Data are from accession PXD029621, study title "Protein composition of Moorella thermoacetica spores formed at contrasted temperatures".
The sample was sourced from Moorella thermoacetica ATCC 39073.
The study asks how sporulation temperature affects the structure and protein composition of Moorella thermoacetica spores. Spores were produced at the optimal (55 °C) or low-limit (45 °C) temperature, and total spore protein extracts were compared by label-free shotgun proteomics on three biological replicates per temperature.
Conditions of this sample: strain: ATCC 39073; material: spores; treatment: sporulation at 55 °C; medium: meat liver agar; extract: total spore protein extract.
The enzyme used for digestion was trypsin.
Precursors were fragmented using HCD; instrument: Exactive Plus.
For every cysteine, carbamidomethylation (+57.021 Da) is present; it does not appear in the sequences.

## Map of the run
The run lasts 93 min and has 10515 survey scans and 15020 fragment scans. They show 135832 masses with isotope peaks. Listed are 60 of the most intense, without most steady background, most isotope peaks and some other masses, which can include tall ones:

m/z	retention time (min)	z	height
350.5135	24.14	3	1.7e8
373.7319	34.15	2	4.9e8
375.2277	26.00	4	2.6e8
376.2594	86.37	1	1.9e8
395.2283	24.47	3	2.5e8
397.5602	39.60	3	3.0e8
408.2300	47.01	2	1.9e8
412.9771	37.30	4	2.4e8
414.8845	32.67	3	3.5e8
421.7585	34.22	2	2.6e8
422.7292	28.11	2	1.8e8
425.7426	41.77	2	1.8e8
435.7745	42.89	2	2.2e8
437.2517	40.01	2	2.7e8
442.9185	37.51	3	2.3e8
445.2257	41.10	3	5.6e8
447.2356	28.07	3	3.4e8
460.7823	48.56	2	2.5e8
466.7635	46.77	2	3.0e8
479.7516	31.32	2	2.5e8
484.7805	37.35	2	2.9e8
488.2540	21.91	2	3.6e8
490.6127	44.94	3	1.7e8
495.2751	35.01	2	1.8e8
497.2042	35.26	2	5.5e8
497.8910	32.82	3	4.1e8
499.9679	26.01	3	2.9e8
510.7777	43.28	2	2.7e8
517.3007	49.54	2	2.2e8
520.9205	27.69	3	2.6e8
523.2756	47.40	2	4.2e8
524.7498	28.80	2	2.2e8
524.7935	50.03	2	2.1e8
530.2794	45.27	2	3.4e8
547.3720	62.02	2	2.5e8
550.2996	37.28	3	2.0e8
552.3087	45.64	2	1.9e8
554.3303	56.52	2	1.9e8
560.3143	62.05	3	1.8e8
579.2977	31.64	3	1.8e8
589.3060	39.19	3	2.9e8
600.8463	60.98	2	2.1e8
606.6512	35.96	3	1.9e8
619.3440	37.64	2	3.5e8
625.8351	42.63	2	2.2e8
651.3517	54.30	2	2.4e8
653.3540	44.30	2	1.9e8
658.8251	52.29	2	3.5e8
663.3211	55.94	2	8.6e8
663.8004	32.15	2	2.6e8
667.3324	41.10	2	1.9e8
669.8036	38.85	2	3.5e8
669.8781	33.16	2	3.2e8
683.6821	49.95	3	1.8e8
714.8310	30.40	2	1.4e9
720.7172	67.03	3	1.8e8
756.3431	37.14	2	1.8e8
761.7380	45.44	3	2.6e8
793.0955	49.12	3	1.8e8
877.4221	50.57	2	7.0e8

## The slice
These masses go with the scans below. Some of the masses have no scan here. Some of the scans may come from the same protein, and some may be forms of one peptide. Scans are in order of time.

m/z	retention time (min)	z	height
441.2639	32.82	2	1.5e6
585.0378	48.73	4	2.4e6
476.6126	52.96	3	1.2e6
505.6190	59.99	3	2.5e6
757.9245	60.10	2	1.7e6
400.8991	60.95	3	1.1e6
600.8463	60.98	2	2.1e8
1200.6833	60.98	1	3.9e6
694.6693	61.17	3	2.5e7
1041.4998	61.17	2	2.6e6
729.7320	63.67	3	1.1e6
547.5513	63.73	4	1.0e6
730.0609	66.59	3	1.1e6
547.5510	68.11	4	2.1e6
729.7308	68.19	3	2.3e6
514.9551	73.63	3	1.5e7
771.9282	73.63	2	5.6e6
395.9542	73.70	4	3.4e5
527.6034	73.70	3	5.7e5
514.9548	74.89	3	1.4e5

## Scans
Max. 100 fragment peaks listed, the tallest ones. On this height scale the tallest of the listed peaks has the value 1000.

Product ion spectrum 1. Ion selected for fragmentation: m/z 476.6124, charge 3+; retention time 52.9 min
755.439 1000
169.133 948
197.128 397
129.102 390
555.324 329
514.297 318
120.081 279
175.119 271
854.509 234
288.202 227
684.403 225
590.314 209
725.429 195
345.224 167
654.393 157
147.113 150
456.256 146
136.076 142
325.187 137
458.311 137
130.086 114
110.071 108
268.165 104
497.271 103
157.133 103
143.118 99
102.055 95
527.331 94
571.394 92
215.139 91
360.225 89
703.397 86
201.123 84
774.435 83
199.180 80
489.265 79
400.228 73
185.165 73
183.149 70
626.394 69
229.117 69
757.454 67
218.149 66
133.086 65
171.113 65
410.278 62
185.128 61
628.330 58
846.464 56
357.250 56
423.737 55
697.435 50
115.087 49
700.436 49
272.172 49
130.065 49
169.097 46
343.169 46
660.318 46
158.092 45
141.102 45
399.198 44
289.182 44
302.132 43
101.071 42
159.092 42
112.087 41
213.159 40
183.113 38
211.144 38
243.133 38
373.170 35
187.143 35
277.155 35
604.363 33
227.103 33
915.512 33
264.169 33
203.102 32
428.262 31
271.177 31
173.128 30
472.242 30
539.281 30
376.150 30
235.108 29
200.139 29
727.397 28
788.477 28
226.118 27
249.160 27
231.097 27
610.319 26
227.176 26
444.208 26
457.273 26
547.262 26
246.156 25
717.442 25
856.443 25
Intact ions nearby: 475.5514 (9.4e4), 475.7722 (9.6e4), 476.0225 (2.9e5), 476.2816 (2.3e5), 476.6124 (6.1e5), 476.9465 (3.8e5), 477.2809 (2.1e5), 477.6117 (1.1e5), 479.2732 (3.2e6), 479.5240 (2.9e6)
Rank 1: ARDIVVALTEAAAK
ID confidence: 99%
Lower-ranked matches: n/a
Protein: Oxalate oxidoreductase subunit delta (Moth_1593, Q2RI40)
Marked peaks:
- 102.055: Imm-E
- 112.087: Imm-R-NH3
- 129.102: y1-H2O
- 130.086: y1-NH3
- 147.113: y1
- 200.139: y2-H2O
- 201.123: y2-NH3
- 218.149: y2
- 271.177: y3-H2O
- 343.169: b3
- 360.225: y4
- 428.262: a4
- 456.256: b4
- 472.242: y5-NH3
- 489.265: y5
- 527.331: a5
- 555.324: b5
- 590.314: y6
- 626.394: a6
- 654.393: b6
- 697.435: a7
- 703.397: y7
- 725.429: b7
- 774.435: y8

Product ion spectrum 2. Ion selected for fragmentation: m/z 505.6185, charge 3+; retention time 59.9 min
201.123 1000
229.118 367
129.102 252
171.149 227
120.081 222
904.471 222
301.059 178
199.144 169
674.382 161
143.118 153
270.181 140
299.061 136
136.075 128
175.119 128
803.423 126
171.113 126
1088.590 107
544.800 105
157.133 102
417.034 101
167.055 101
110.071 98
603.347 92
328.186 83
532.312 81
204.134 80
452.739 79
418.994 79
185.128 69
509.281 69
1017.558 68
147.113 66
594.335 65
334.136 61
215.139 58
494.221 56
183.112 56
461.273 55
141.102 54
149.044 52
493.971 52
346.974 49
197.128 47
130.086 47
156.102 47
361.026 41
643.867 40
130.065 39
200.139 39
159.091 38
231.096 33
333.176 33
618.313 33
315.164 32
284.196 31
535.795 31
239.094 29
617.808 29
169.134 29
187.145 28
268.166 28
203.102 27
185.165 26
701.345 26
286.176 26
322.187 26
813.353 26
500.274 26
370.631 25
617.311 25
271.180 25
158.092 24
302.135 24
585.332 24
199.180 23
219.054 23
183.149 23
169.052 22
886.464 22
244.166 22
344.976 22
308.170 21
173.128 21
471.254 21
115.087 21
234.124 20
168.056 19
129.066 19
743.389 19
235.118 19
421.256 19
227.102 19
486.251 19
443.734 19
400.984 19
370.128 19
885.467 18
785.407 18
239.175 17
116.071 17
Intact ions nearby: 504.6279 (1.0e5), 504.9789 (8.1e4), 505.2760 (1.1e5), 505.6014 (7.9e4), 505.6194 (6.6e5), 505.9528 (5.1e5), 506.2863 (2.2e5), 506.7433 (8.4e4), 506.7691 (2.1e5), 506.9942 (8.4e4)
Rank 1: DIVVALTEAAAKEGK
ID confidence: 99%
Lower-ranked matches: n/a
Protein: Oxalate oxidoreductase subunit delta (Moth_1593, Q2RI40)
Marked peaks:
- 129.102: y1-H2O
- 130.086: y1-NH3
- 143.118: int(VA-CO)
- 147.113: y1
- 157.133: int(AL-CO)
- 171.113: int(VA)
- 171.149: int(VV-CO)
- 185.128: int(AL)
- 187.145: int(LT-CO)
- 197.128: int(LT-H2O)
- 199.144: int(VV)
- 200.139: int(AK)
- 201.123: a2
- 203.102: int(TE-CO)
- 204.134: y2
- 215.139: int(LT)
- 229.118: b2
- 231.096: int(TE)
- 268.166: int(ALT-H2O)
- 270.181: int(VVA)
- 284.196: int(VAL)
- 286.176: int(ALT)
- 302.135: int(TEA)
- 315.164: y3-H2O
- 328.186: b3
- 333.176: y3
- 443.734: y9-H2O(2+)
- 452.739: y9(2+)
- 461.273: y4
- 500.274: y10-H2O(2+)
- 509.281: y10(2+)
- 532.312: y5
- 535.795: y11-H2O(2+)
- 544.800: y11(2+)
- 585.332: y6-H2O
- 594.335: y12(2+)
- 603.347: y6
- 643.867: y13(2+)
- 674.382: y7
- 785.407: y8-H2O
- 803.423: y8
- 886.464: y9-H2O
- 904.471: y9
- 1017.558: y10
- 1088.590: y11

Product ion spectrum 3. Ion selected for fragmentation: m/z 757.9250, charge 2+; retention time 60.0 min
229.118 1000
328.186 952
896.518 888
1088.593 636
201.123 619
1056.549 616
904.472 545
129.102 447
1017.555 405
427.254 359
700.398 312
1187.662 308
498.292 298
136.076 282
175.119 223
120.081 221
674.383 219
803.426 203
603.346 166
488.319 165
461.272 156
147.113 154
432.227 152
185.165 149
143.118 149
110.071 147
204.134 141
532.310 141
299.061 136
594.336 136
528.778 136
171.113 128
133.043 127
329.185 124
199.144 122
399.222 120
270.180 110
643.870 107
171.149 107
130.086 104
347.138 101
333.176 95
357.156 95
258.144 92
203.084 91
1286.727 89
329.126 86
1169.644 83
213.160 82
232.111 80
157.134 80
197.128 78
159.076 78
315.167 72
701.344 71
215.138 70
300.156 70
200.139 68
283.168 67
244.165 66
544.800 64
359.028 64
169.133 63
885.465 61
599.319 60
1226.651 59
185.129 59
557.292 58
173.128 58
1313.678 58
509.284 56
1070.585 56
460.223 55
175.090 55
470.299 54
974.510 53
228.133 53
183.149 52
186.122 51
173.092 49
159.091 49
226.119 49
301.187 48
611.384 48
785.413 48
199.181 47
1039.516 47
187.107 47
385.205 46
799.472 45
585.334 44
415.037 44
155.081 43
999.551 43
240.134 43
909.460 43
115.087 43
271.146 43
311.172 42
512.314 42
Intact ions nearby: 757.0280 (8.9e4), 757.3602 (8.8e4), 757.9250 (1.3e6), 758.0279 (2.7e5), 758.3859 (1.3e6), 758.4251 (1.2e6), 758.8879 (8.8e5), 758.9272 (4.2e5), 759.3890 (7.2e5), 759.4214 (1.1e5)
The same neutral mass as scan 2, at another charge and at about the same time. Recurring here: scan 2's y8, y9, y10, y10(2+), y11, y11(2+), y12(2+) and y13(2+).
Rank 1: DIVVALTEAAAKEGK
ID confidence: 99%
Lower-ranked matches: n/a
Protein: Oxalate oxidoreductase subunit delta (Moth_1593, Q2RI40)
Marked peaks:
- 129.102: y1-H2O
- 130.086: y1-NH3
- 143.118: int(VA-CO)
- 147.113: y1
- 157.134: int(AL-CO)
- 171.113: int(VA)
- 171.149: int(VV-CO)
- 185.129: int(AL)
- 185.165: int(IV-CO)
- 186.122: y2-H2O
- 187.107: y2-NH3
- 197.128: int(LT-H2O)
- 199.144: int(VV)
- 200.139: int(AK)
- 201.123: a2
- 204.134: y2
- 213.160: int(IV)
- 215.138: int(LT)
- 229.118: b2
- 240.134: int(KE-H2O)
- 258.144: int(KE)
- 270.180: int(VVA)
- 315.167: y3-H2O
- 328.186: b3
- 329.185: y7-NH3(2+)
- 333.176: y3
- 427.254: b4
- 461.272: y4
- 470.299: a5
- 498.292: b5
- 509.284: y10(2+)
- 532.310: y5
- 544.800: y11(2+)
- 585.334: y6-H2O
- 594.336: y12(2+)
- 603.346: y6
- 643.870: y13(2+)
- 674.383: y7
- 785.413: y8-H2O
- 803.426: y8
- 904.472: y9
- 999.551: y10-H2O
- 1017.555: y10
- 1070.585: y11-H2O
- 1088.593: y11
- 1169.644: y12-H2O
- 1187.662: y12
- 1286.727: y13
Probably co-isolated: MASGICPVPDLLSR/2 at m/z 758.39, with y1 175.119, b2 203.084, b4 347.138, b5 460.223, y4 488.319, y6 700.398, y7 799.472, y8 896.518, y9 1056.549, y11 1226.651

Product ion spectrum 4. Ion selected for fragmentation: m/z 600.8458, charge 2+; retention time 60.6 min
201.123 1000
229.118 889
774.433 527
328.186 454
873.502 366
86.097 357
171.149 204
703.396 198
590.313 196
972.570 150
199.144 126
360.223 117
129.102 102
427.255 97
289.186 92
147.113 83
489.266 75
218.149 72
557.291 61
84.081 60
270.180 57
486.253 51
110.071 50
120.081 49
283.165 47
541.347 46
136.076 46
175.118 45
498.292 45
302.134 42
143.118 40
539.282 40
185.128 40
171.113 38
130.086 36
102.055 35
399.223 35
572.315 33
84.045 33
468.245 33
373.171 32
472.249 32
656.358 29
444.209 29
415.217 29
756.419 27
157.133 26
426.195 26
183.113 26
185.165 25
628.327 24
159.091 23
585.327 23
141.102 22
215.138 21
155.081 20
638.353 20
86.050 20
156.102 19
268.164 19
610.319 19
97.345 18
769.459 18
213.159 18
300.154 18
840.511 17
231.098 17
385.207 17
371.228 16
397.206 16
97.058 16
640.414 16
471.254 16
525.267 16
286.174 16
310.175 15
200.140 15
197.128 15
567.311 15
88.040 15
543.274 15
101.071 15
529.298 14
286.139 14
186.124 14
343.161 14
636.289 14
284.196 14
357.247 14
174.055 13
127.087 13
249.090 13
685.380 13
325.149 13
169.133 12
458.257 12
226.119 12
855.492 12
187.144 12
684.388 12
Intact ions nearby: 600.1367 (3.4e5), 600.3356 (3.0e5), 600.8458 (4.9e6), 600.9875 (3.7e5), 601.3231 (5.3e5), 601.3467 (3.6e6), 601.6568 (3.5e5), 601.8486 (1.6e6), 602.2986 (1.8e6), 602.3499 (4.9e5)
Compared with scan 1, the neutral mass is about 227.14 Da lighter. Shared peaks include that scan's y1, y2, y4, y5, y6, y7 and y8. Shifted by that mass: scan 1's b4 to 229.118 (b2 here), b5 to 328.186 (b3 here), b6 to 427.255 (b4 here), b7 to 498.292 (b5 here).
Rank 1: DIVVALTEAAAK
ID confidence: 99%
Lower-ranked matches: n/a
Protein: Oxalate oxidoreductase subunit delta (Moth_1593, Q2RI40)
Marked peaks:
- 84.045: Imm-E-H2O
- 84.081: Imm-K-NH3
- 86.097: Imm-L/I
- 88.040: a1
- 102.055: Imm-E
- 129.102: y1-H2O
- 130.086: y1-NH3
- 143.118: int(VA-CO)
- 147.113: y1
- 157.133: int(AL-CO)
- 171.113: int(VA)
- 171.149: int(VV-CO)
- 185.128: int(AL)
- 185.165: int(IV-CO)
- 187.144: int(LT-CO)
- 197.128: int(LT-H2O)
- 199.144: int(VV)
- 200.140: y2-H2O
- 201.123: a2
- 213.159: int(IV)
- 215.138: int(LT)
- 218.149: y2
- 229.118: b2
- 231.098: int(TE)
- 268.164: int(ALT-H2O)
- 270.180: int(VVA)
- 284.196: int(VAL)
- 286.174: int(ALT)
- 289.186: y3
- 302.134: int(TEA)
- 310.175: b3-H2O
- 328.186: b3
- 343.161: int(EAAA)
- 360.223: y4
- 373.171: int(TEAA)
- 415.217: int(ALTE)
- 427.255: b4
- 471.254: y5-H2O
- 489.266: y5
- 498.292: b5
- 590.313: y6
- 685.380: y7-H2O
- 703.396: y7
- 756.419: y8-H2O
- 774.433: y8
- 855.492: y9-H2O
- 873.502: y9
- 972.570: y10

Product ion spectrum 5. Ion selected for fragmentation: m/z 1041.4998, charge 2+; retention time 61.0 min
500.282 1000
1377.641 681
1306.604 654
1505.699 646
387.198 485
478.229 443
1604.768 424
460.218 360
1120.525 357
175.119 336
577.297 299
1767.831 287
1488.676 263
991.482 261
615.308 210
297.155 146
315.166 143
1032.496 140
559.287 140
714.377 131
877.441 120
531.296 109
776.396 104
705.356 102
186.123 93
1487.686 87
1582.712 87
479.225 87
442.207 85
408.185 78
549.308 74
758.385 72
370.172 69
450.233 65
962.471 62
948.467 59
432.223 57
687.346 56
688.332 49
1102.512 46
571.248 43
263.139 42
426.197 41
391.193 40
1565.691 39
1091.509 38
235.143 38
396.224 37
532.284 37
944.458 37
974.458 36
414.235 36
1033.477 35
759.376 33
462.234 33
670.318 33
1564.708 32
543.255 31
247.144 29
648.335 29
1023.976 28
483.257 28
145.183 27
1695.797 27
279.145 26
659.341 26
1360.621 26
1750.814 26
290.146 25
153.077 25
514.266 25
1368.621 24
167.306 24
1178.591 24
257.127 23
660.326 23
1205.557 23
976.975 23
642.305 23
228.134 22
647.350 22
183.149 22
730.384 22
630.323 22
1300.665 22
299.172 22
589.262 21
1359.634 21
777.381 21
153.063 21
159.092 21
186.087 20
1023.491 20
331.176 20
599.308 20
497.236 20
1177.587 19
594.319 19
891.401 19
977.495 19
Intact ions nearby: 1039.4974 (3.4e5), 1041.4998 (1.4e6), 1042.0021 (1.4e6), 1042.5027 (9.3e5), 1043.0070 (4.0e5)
Rank 1: EGKYVQAWENYVDLPDR
ID confidence: 99%
Lower-ranked matches: n/a
Protein: Oxalate oxidoreductase subunit delta (Moth_1593, Q2RI40)
Marked peaks:
- 159.092: Imm-W
- 175.119: y1
- 186.123: int(GK)
- 228.134: int(VQ)
- 235.143: int(YV-CO)
- 263.139: int(YV)
- 290.146: y2
- 297.155: b3-H2O
- 299.172: int(VQA)
- 315.166: b3
- 370.172: y3-NH3
- 387.198: y3
- 450.233: a4
- 460.218: b4-H2O
- 462.234: int(YVQA)
- 478.229: b4
- 483.257: y4-NH3
- 500.282: y4
- 559.287: b5-H2O
- 577.297: b5
- 615.308: y5
- 687.346: b6-H2O
- 688.332: b6-NH3
- 705.356: b6
- 714.377: y6
- 758.385: b7-H2O
- 776.396: b7
- 877.441: y7
- 944.458: b8-H2O
- 948.467: y15(2+)
- 962.471: b8
- 974.458: y8-NH3
- 976.975: y16(2+)
- 991.482: y8
- 1032.496: prec-H2O(2+)
- 1091.509: b9
- 1102.512: y9-H2O
- 1120.525: y9
- 1205.557: b10
- 1306.604: y10
- 1359.634: y11-H2O
- 1360.621: y11-NH3
- 1368.621: b11
- 1377.641: y11
- 1487.686: y12-H2O
- 1488.676: y12-NH3
- 1505.699: y12
- 1564.708: b13-H2O
- 1565.691: b13-NH3
- 1582.712: b13
- 1604.768: y13
- 1695.797: b14
- 1750.814: y14-NH3
- 1767.831: y14

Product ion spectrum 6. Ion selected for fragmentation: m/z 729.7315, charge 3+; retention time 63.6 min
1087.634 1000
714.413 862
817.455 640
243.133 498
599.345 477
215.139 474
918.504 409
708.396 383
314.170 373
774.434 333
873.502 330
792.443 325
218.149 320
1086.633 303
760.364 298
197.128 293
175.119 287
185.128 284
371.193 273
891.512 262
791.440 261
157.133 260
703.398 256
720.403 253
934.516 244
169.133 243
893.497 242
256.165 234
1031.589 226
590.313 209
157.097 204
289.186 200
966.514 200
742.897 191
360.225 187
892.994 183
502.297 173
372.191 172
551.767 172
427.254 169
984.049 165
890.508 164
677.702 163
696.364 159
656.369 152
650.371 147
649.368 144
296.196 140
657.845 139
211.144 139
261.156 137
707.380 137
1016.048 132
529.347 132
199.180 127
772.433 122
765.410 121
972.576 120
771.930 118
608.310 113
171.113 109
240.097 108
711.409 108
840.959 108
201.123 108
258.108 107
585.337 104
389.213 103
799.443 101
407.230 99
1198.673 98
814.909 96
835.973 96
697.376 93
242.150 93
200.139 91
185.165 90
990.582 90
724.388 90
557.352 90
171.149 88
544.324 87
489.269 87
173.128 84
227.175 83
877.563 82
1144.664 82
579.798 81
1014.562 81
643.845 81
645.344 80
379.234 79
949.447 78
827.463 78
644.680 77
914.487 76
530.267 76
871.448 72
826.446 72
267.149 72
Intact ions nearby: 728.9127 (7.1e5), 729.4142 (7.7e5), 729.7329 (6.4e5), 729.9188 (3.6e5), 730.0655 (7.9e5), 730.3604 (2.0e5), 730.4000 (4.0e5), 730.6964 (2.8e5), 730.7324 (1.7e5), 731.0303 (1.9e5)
Relative to scan 1, this peptide measures about 759.36 Da heavier. Recurring here: that scan's y2, y4, y5, y6, y7 and y8.
Rank 1: GVVM[Oxidation]NKDARDIVVALTEAAAK
ID confidence: 99%
Lower-ranked matches: n/a
Protein: Oxalate oxidoreductase subunit delta (Moth_1593, Q2RI40)
Marked peaks:
- 157.097: b2
- 200.139: y2-H2O
- 201.123: y2-NH3
- 218.149: y2
- 256.165: b3
- 289.186: y3
- 314.170: b6-H2O(2+)
- 360.225: y4
- 427.254: int(DIVV)
- 489.269: y5
- 551.767: b10(2+)
- 590.313: y6
- 608.310: b11(2+)
- 644.680: y18(3+)
- 645.344: b6
- 657.845: b12(2+)
- 677.702: y19(3+)
- 696.364: b7-CH4SO
- 703.398: y7
- 707.380: b13(2+)
- 708.396: prec-CH4SO(3+)
- 714.413: y14(2+)
- 742.897: b14(2+)
- 760.364: b7
- 771.930: y15(2+)
- 772.433: y15(2+) M+1
- 774.434: y8
- 799.443: b15(2+)
- 827.463: y16-NH3(2+)
- 835.973: y16(2+)
- 840.959: b16-H2O(2+)
- 873.502: y9
- 892.994: y17(2+)
- 893.497: y17(2+) M+1
- 914.487: b17(2+)
- 934.516: y18-CH4SO(2+)
- 966.514: y18(2+)
- 972.576: y10
- 984.049: y19-CH4SO(2+)
- 1016.048: y19(2+)
Probably co-isolated: LEQPVVAAFLQNK/2 at m/z 728.91, with b2 243.133, y2 261.156, b3 371.193, y3 389.213, y4 502.297, y5 649.368, y6 720.403, y7 791.440, y8 890.508, y10 1086.633

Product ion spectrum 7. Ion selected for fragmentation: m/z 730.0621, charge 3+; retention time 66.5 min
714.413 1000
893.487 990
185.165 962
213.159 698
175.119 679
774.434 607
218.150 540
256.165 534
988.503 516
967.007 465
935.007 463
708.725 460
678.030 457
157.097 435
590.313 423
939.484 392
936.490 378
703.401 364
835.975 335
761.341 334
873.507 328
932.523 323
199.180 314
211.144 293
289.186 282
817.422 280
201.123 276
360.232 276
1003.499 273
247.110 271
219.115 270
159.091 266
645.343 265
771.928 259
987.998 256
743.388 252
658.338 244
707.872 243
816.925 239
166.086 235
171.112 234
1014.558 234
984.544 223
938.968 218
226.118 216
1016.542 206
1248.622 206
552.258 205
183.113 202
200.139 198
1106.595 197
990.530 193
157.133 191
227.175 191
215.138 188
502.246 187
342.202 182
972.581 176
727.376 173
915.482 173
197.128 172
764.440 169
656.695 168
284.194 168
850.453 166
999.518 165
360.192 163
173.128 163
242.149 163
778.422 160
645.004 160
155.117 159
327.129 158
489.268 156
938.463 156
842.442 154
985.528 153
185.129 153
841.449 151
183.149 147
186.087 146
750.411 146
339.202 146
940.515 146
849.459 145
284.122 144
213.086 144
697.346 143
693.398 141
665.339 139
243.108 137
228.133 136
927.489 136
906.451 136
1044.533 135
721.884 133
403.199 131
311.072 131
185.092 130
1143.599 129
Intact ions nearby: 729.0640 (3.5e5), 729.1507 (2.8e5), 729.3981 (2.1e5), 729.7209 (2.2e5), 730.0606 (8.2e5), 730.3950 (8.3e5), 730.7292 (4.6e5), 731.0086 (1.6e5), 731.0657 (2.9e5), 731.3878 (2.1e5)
Relative to scan 6, the neutral mass is about 0.99 Da heavier. Shared peaks include that scan's y6, y7, y8, y9, y10, y14(2+), y15(2+) and y16(2+). Moved by the same mass, divided by the ion's charge: scan 6's b7 to 761.341, b10(2+) to 552.258, b12(2+) to 658.338, b13(2+) to 707.872, b14(2+) to 743.388.
Rank 1: GVVM[Oxidation]N[Deamidated]KDARDIVVALTEAAAK
ID confidence: 99%
Lower-ranked matches: n/a
Protein: Oxalate oxidoreductase subunit delta (Moth_1593, Q2RI40)
Marked peaks:
- 157.097: b2
- 200.139: y2-H2O
- 201.123: y2-NH3
- 218.150: y2
- 256.165: b3
- 284.194: int(VAL)
- 289.186: y3
- 339.202: b4-CH4SO
- 403.199: b4
- 489.268: y5
- 552.258: b10(2+)
- 590.313: y6
- 645.004: y18(3+)
- 645.343: y18(3+) M+1
- 658.338: b12(2+)
- 678.030: y19(3+)
- 697.346: b7-CH4SO
- 703.401: y7
- 707.872: b13(2+)
- 708.725: prec-CH4SO(3+)
- 714.413: y14(2+)
- 743.388: b14(2+)
- 761.341: b7
- 771.928: y15(2+)
- 774.434: y8
- 835.975: y16(2+)
- 841.449: b16-H2O(2+)
- 850.453: b16(2+)
- 873.507: y9
- 893.487: y17(2+)
- 906.451: b17-NH3(2+)
- 935.007: y18-CH4SO(2+)
- 967.007: y18(2+)
- 972.581: y10
- 984.544: y19-CH4SO(2+)
- 1016.542: y19(2+)

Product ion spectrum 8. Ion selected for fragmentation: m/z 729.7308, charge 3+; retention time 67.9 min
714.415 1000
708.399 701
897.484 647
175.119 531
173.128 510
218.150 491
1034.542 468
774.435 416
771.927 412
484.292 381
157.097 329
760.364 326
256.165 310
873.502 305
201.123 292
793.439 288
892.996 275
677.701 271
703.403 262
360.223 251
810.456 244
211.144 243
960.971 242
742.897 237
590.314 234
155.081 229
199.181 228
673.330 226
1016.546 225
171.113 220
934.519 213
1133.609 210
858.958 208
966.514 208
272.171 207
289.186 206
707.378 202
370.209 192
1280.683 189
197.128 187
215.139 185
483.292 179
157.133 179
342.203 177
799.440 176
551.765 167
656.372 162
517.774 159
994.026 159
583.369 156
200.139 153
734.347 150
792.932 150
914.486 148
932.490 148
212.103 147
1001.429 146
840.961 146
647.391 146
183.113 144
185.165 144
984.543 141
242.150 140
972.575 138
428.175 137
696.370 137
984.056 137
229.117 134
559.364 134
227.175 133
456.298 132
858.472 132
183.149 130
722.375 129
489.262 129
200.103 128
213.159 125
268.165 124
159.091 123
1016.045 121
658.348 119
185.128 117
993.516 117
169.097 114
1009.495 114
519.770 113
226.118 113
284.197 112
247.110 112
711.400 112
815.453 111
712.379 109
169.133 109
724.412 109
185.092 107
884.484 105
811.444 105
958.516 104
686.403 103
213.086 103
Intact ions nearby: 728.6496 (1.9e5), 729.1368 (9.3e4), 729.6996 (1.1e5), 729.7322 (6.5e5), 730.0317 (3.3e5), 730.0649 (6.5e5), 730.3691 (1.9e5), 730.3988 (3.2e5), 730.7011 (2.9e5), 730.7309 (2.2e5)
Same precursor as scan 6, but 4 min later. The peaks in common include that scan's y9, y10, y14(2+), y15(2+), y17(2+), y18(2+), y19(2+) and y19(3+).
Rank 1: GVVM[Oxidation]NKDARDIVVALTEAAAK
ID confidence: 99%
Lower-ranked matches: n/a
Protein: Oxalate oxidoreductase subunit delta (Moth_1593, Q2RI40)
Marked peaks:
- 157.097: b2
- 200.139: y2-H2O
- 201.123: y2-NH3
- 218.150: y2
- 256.165: b3
- 284.197: int(VAL)
- 289.186: y3
- 360.223: y4
- 489.262: y5
- 551.765: b10(2+)
- 590.314: y6
- 677.701: y19(3+)
- 696.370: b7-CH4SO
- 703.403: y7
- 707.378: b13(2+)
- 708.399: prec-CH4SO(3+)
- 714.415: y14(2+)
- 742.897: b14(2+)
- 760.364: b7
- 771.927: y15(2+)
- 774.435: y8
- 799.440: b15(2+)
- 840.961: b16-H2O(2+)
- 873.502: y9
- 884.484: y17-NH3(2+)
- 892.996: y17(2+)
- 914.486: b17(2+)
- 934.519: y18-CH4SO(2+)
- 966.514: y18(2+)
- 972.575: y10
- 1016.045: y19(2+)
- 1016.546: y19(2+) M+1
Probably co-isolated: GIPGGTDFYFVHSYYIVPR/3 at m/z 730.03, with b2 171.113, y1 175.119, b3 268.165, y2 272.171, y5 647.391, y6 810.456, y7 897.484, y8 1034.542, y9 1133.609, y10 1280.683

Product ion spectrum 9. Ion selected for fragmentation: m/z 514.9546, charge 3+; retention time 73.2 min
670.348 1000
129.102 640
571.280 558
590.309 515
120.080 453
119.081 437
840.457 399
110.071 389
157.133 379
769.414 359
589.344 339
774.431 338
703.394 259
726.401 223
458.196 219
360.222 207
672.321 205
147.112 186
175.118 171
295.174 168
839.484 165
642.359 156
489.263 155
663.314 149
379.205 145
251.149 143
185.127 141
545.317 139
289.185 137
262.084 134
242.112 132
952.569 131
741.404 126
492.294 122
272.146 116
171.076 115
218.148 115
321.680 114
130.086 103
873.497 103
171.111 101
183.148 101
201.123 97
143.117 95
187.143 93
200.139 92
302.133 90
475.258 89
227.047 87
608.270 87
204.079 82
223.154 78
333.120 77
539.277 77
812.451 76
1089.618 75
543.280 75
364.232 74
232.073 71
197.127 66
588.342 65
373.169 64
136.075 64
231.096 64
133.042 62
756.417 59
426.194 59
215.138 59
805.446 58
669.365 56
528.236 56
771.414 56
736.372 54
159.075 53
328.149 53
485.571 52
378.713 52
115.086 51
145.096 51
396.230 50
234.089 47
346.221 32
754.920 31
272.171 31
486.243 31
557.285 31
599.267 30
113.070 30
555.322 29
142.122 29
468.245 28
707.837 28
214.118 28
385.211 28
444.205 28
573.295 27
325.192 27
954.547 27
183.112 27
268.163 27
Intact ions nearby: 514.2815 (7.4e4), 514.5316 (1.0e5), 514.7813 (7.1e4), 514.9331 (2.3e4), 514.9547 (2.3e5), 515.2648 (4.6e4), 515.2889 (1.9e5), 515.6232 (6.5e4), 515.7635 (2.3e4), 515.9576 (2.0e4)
Relative to scan 1, the neutral mass is about 115.03 Da heavier. The peaks in common include scan 1's y1, y2, y4, y5, y6, y7 and y8. Moved by the same mass: that scan's b3 to 458.196 (b4 here), b4 to 571.280 (b5 here), b5 to 670.348 (b6 here), b6 to 769.414 (b7 here), b7 to 840.457 (b8 here).
Rank 1: DARDIVVALTEAAAK
ID confidence: 99%
Lower-ranked matches: n/a
Protein: Oxalate oxidoreductase subunit delta (Moth_1593, Q2RI40)
Marked peaks:
- 129.102: y1-H2O
- 130.086: y1-NH3
- 145.096: y3(2+)
- 147.112: y1
- 159.075: a2
- 200.139: y2-H2O
- 201.123: y2-NH3
- 214.118: int(AAA)
- 218.148: y2
- 289.185: y3
- 302.133: int(TEA)
- 360.222: y4
- 373.169: int(TEAA)
- 378.713: y8-H2O(2+)
- 379.205: y8-NH3(2+)
- 385.211: b7(2+)
- 458.196: b4
- 489.263: y5
- 571.280: b5
- 590.309: y6
- 670.348: b6
- 703.394: y7
- 756.417: y8-H2O
- 769.414: b7
- 774.431: y8
- 812.451: a8
- 840.457: b8
- 873.497: y9
- 954.547: y10-H2O

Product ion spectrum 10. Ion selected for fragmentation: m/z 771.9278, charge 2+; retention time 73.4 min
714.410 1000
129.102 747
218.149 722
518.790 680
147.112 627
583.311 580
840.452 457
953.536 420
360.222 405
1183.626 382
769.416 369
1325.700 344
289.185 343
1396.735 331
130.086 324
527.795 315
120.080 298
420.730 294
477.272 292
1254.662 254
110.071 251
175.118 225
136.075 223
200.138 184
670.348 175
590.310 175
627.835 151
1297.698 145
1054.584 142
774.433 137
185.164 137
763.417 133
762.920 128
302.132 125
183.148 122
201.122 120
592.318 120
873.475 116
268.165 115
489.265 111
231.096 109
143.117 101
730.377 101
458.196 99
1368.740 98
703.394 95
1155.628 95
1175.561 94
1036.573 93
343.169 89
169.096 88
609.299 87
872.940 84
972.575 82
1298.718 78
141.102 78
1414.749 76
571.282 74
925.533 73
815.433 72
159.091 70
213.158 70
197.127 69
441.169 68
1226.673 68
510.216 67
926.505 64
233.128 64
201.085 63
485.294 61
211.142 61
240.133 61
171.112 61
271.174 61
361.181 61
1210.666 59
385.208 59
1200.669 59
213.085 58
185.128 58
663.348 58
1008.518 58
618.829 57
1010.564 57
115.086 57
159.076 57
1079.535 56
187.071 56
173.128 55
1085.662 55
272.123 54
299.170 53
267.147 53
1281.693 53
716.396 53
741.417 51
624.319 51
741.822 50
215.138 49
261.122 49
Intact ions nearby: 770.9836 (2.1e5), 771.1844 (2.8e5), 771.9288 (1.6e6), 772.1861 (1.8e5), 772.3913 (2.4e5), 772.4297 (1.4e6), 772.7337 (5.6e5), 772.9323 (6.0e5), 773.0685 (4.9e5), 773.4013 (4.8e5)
Same neutral mass as scan 9, in a different charge state and at about the same time. Recurring here: that scan's y1, y2, y3, y4, y5, y6, y7 and y8.
Rank 1: DARDIVVALTEAAAK
ID confidence: 99%
Lower-ranked matches: n/a
Protein: Oxalate oxidoreductase subunit delta (Moth_1593, Q2RI40)
Marked peaks:
- 129.102: y1-H2O
- 130.086: y1-NH3
- 143.117: int(VA-CO)
- 147.112: y1
- 159.076: a2
- 171.112: int(VA)
- 185.128: int(AL)
- 185.164: int(IV-CO)
- 187.071: b2
- 197.127: int(LT-H2O)
- 200.138: y2-H2O
- 201.085: int(EA)
- 201.122: y2-NH3
- 213.085: int(TE-H2O)
- 213.158: int(IV)
- 215.138: int(LT)
- 218.149: y2
- 231.096: int(TE)
- 271.174: y3-H2O
- 272.123: int(EAA)
- 289.185: y3
- 302.132: int(TEA)
- 343.169: b3
- 360.222: y4
- 385.208: b7(2+)
- 420.730: b8(2+)
- 441.169: b4-NH3
- 458.196: b4
- 477.272: b9(2+)
- 489.265: y5
- 518.790: b10-H2O(2+)
- 527.795: b10(2+)
- 571.282: b5
- 583.311: b11-H2O(2+)
- 590.310: y6
- 592.318: b11(2+)
- 618.829: b12-H2O(2+)
- 627.835: b12(2+)
- 663.348: b13(2+)
- 670.348: b6
- 703.394: y7
- 714.410: y14(2+)
- 741.417: a7
- 762.920: prec-H2O(2+)
- 763.417: prec-NH3(2+)
- 769.416: b7
- 774.433: y8
- 840.452: b8
- 953.536: b9
- 972.575: y10
- 1036.573: b10-H2O
- 1054.584: b10
- 1155.628: a11
- 1183.626: b11
- 1200.669: y12
- 1226.673: a12
- 1254.662: b12
- 1297.698: a13
- 1325.700: b13
- 1368.740: a14
- 1396.735: b14

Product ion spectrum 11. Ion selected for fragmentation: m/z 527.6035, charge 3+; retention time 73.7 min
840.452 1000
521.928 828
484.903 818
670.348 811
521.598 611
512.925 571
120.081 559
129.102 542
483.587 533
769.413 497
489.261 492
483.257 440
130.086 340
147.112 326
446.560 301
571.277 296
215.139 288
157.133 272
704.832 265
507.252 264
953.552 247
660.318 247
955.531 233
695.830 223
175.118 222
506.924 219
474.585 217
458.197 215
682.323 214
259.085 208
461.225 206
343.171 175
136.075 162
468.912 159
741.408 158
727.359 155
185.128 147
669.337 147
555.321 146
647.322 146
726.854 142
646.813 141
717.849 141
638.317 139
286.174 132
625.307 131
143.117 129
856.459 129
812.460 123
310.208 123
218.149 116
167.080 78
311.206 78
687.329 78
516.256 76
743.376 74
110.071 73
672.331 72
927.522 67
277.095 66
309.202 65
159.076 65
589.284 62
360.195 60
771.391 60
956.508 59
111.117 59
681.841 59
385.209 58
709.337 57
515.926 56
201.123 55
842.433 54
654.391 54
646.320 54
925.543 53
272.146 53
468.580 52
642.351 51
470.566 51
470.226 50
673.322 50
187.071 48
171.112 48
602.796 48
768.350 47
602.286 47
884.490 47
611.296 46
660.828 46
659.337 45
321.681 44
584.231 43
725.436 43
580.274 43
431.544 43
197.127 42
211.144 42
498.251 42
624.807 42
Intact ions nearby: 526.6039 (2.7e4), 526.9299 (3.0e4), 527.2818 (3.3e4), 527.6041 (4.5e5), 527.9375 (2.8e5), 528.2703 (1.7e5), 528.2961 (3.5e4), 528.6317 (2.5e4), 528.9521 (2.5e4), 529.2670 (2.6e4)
Against scan 9, the neutral mass is about 37.95 Da heavier. Recurring here: scan 9's b4, b5, b6, b7, b7(2+), b8, y1 and y2.
Rank 1: DARDIVVALTEAAAK with a calcium ion in place of two protons (+37.947 Da) (unlocalised)
ID confidence: 90%
Lower-ranked matches: n/a
Protein: Oxalate oxidoreductase subunit delta (Moth_1593, Q2RI40)
Marked peaks:
- 129.102: y1-H2O
- 130.086: y1-NH3
- 147.112: y1
- 159.076: a2
- 187.071: b2
- 201.123: y2-NH3
- 218.149: y2
- 286.174: int(ALT)
- 343.171: b3
- 385.209: b7(2+)
- 458.197: b4
- 489.261: y14(3+)
- 521.598: prec-H2O(3+)
- 521.928: prec-NH3(3+)
- 571.277: b5
- 602.286: b11-H2O(2+)
- 611.296: b11(2+)
- 642.351: a6
- 646.813: b12(2+)
- 670.348: b6
- 673.322: b13-H2O(2+)
- 682.323: b13(2+)
- 709.337: b14-NH3(2+)
- 717.849: b14(2+)
- 769.413: b7
- 812.460: a8
- 840.452: b8
- 925.543: a9
- 953.552: b9

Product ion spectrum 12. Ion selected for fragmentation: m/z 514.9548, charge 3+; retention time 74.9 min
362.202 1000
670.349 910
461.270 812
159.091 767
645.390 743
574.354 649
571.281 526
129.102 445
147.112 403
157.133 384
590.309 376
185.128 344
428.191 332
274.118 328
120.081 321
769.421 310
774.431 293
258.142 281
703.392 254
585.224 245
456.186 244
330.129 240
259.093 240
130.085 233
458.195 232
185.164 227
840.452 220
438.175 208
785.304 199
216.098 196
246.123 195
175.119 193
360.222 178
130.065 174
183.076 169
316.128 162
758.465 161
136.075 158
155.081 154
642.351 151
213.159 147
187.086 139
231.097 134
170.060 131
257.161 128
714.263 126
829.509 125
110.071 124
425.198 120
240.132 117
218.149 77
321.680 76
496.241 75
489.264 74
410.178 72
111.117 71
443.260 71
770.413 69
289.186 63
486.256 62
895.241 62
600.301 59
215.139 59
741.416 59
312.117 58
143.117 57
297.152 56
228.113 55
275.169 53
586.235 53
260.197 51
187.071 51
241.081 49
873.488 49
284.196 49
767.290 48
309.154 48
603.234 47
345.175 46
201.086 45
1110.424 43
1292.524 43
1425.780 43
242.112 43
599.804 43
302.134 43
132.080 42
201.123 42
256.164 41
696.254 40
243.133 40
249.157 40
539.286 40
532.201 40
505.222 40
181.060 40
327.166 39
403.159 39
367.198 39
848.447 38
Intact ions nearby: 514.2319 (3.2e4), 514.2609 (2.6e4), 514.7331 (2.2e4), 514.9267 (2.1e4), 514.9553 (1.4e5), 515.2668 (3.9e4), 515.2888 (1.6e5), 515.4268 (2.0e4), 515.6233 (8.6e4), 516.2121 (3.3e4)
The same precursor as scan 9, but 2 min later. Shared peaks include that scan's y1, y2, y3, y4, y5, y6, y7 and y8.
Rank 1: DARDIVVALTEAAAK
ID confidence: 99%
Lower-ranked matches: n/a
Protein: Oxalate oxidoreductase subunit delta (Moth_1593, Q2RI40)
Marked peaks:
- 129.102: y1-H2O
- 130.085: y1-NH3
- 147.112: y1
- 187.071: b2
- 201.123: y2-NH3
- 218.149: y2
- 284.196: int(VAL)
- 289.186: y3
- 302.134: int(TEA)
- 327.166: b6-NH3(2+)
- 360.222: y4
- 458.195: b4
- 489.264: y5
- 571.281: b5
- 590.309: y6
- 642.351: a6
- 670.349: b6
- 703.392: y7
- 769.421: b7
- 774.431: y8
- 840.452: b8

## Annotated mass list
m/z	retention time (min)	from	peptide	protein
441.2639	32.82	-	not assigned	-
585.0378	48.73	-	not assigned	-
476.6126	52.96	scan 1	ARDIVVALTEAAAK	Moth_1593
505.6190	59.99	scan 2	DIVVALTEAAAKEGK	Moth_1593
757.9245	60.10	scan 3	DIVVALTEAAAKEGK	Moth_1593
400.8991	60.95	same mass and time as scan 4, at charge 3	DIVVALTEAAAK	Moth_1593
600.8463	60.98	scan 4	DIVVALTEAAAK	Moth_1593
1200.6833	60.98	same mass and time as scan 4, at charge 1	DIVVALTEAAAK	Moth_1593
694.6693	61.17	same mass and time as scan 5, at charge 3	EGKYVQAWENYVDLPDR	Moth_1593
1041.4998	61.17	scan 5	EGKYVQAWENYVDLPDR	Moth_1593
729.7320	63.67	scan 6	GVVM[Oxidation]NKDARDIVVALTEAAAK	Moth_1593
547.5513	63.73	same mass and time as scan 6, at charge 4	GVVM[Oxidation]NKDARDIVVALTEAAAK	Moth_1593
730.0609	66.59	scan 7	GVVM[Oxidation]N[Deamidated]KDARDIVVALTEAAAK	Moth_1593
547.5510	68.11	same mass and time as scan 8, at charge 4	GVVM[Oxidation]NKDARDIVVALTEAAAK	Moth_1593
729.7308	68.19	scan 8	GVVM[Oxidation]NKDARDIVVALTEAAAK	Moth_1593
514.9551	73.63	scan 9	DARDIVVALTEAAAK	Moth_1593
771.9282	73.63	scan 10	DARDIVVALTEAAAK	Moth_1593
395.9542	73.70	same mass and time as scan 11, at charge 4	DARDIVVALTEAAAK plus a calcium ion in place of two protons (+37.947 Da), site not determined	Moth_1593
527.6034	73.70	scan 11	DARDIVVALTEAAAK + a calcium ion in place of two protons (+37.947 Da) (site open)	Moth_1593
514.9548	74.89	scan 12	DARDIVVALTEAAAK	Moth_1593

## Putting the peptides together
- Scans 1, 2, 3, 4, 5, 6, 7, 8, 9, 10, 11 and 12: 6 peptides of Oxalate oxidoreductase subunit delta (Moth_1593, Q2RI40). These scans cover residues 21-58 of its 315 residues.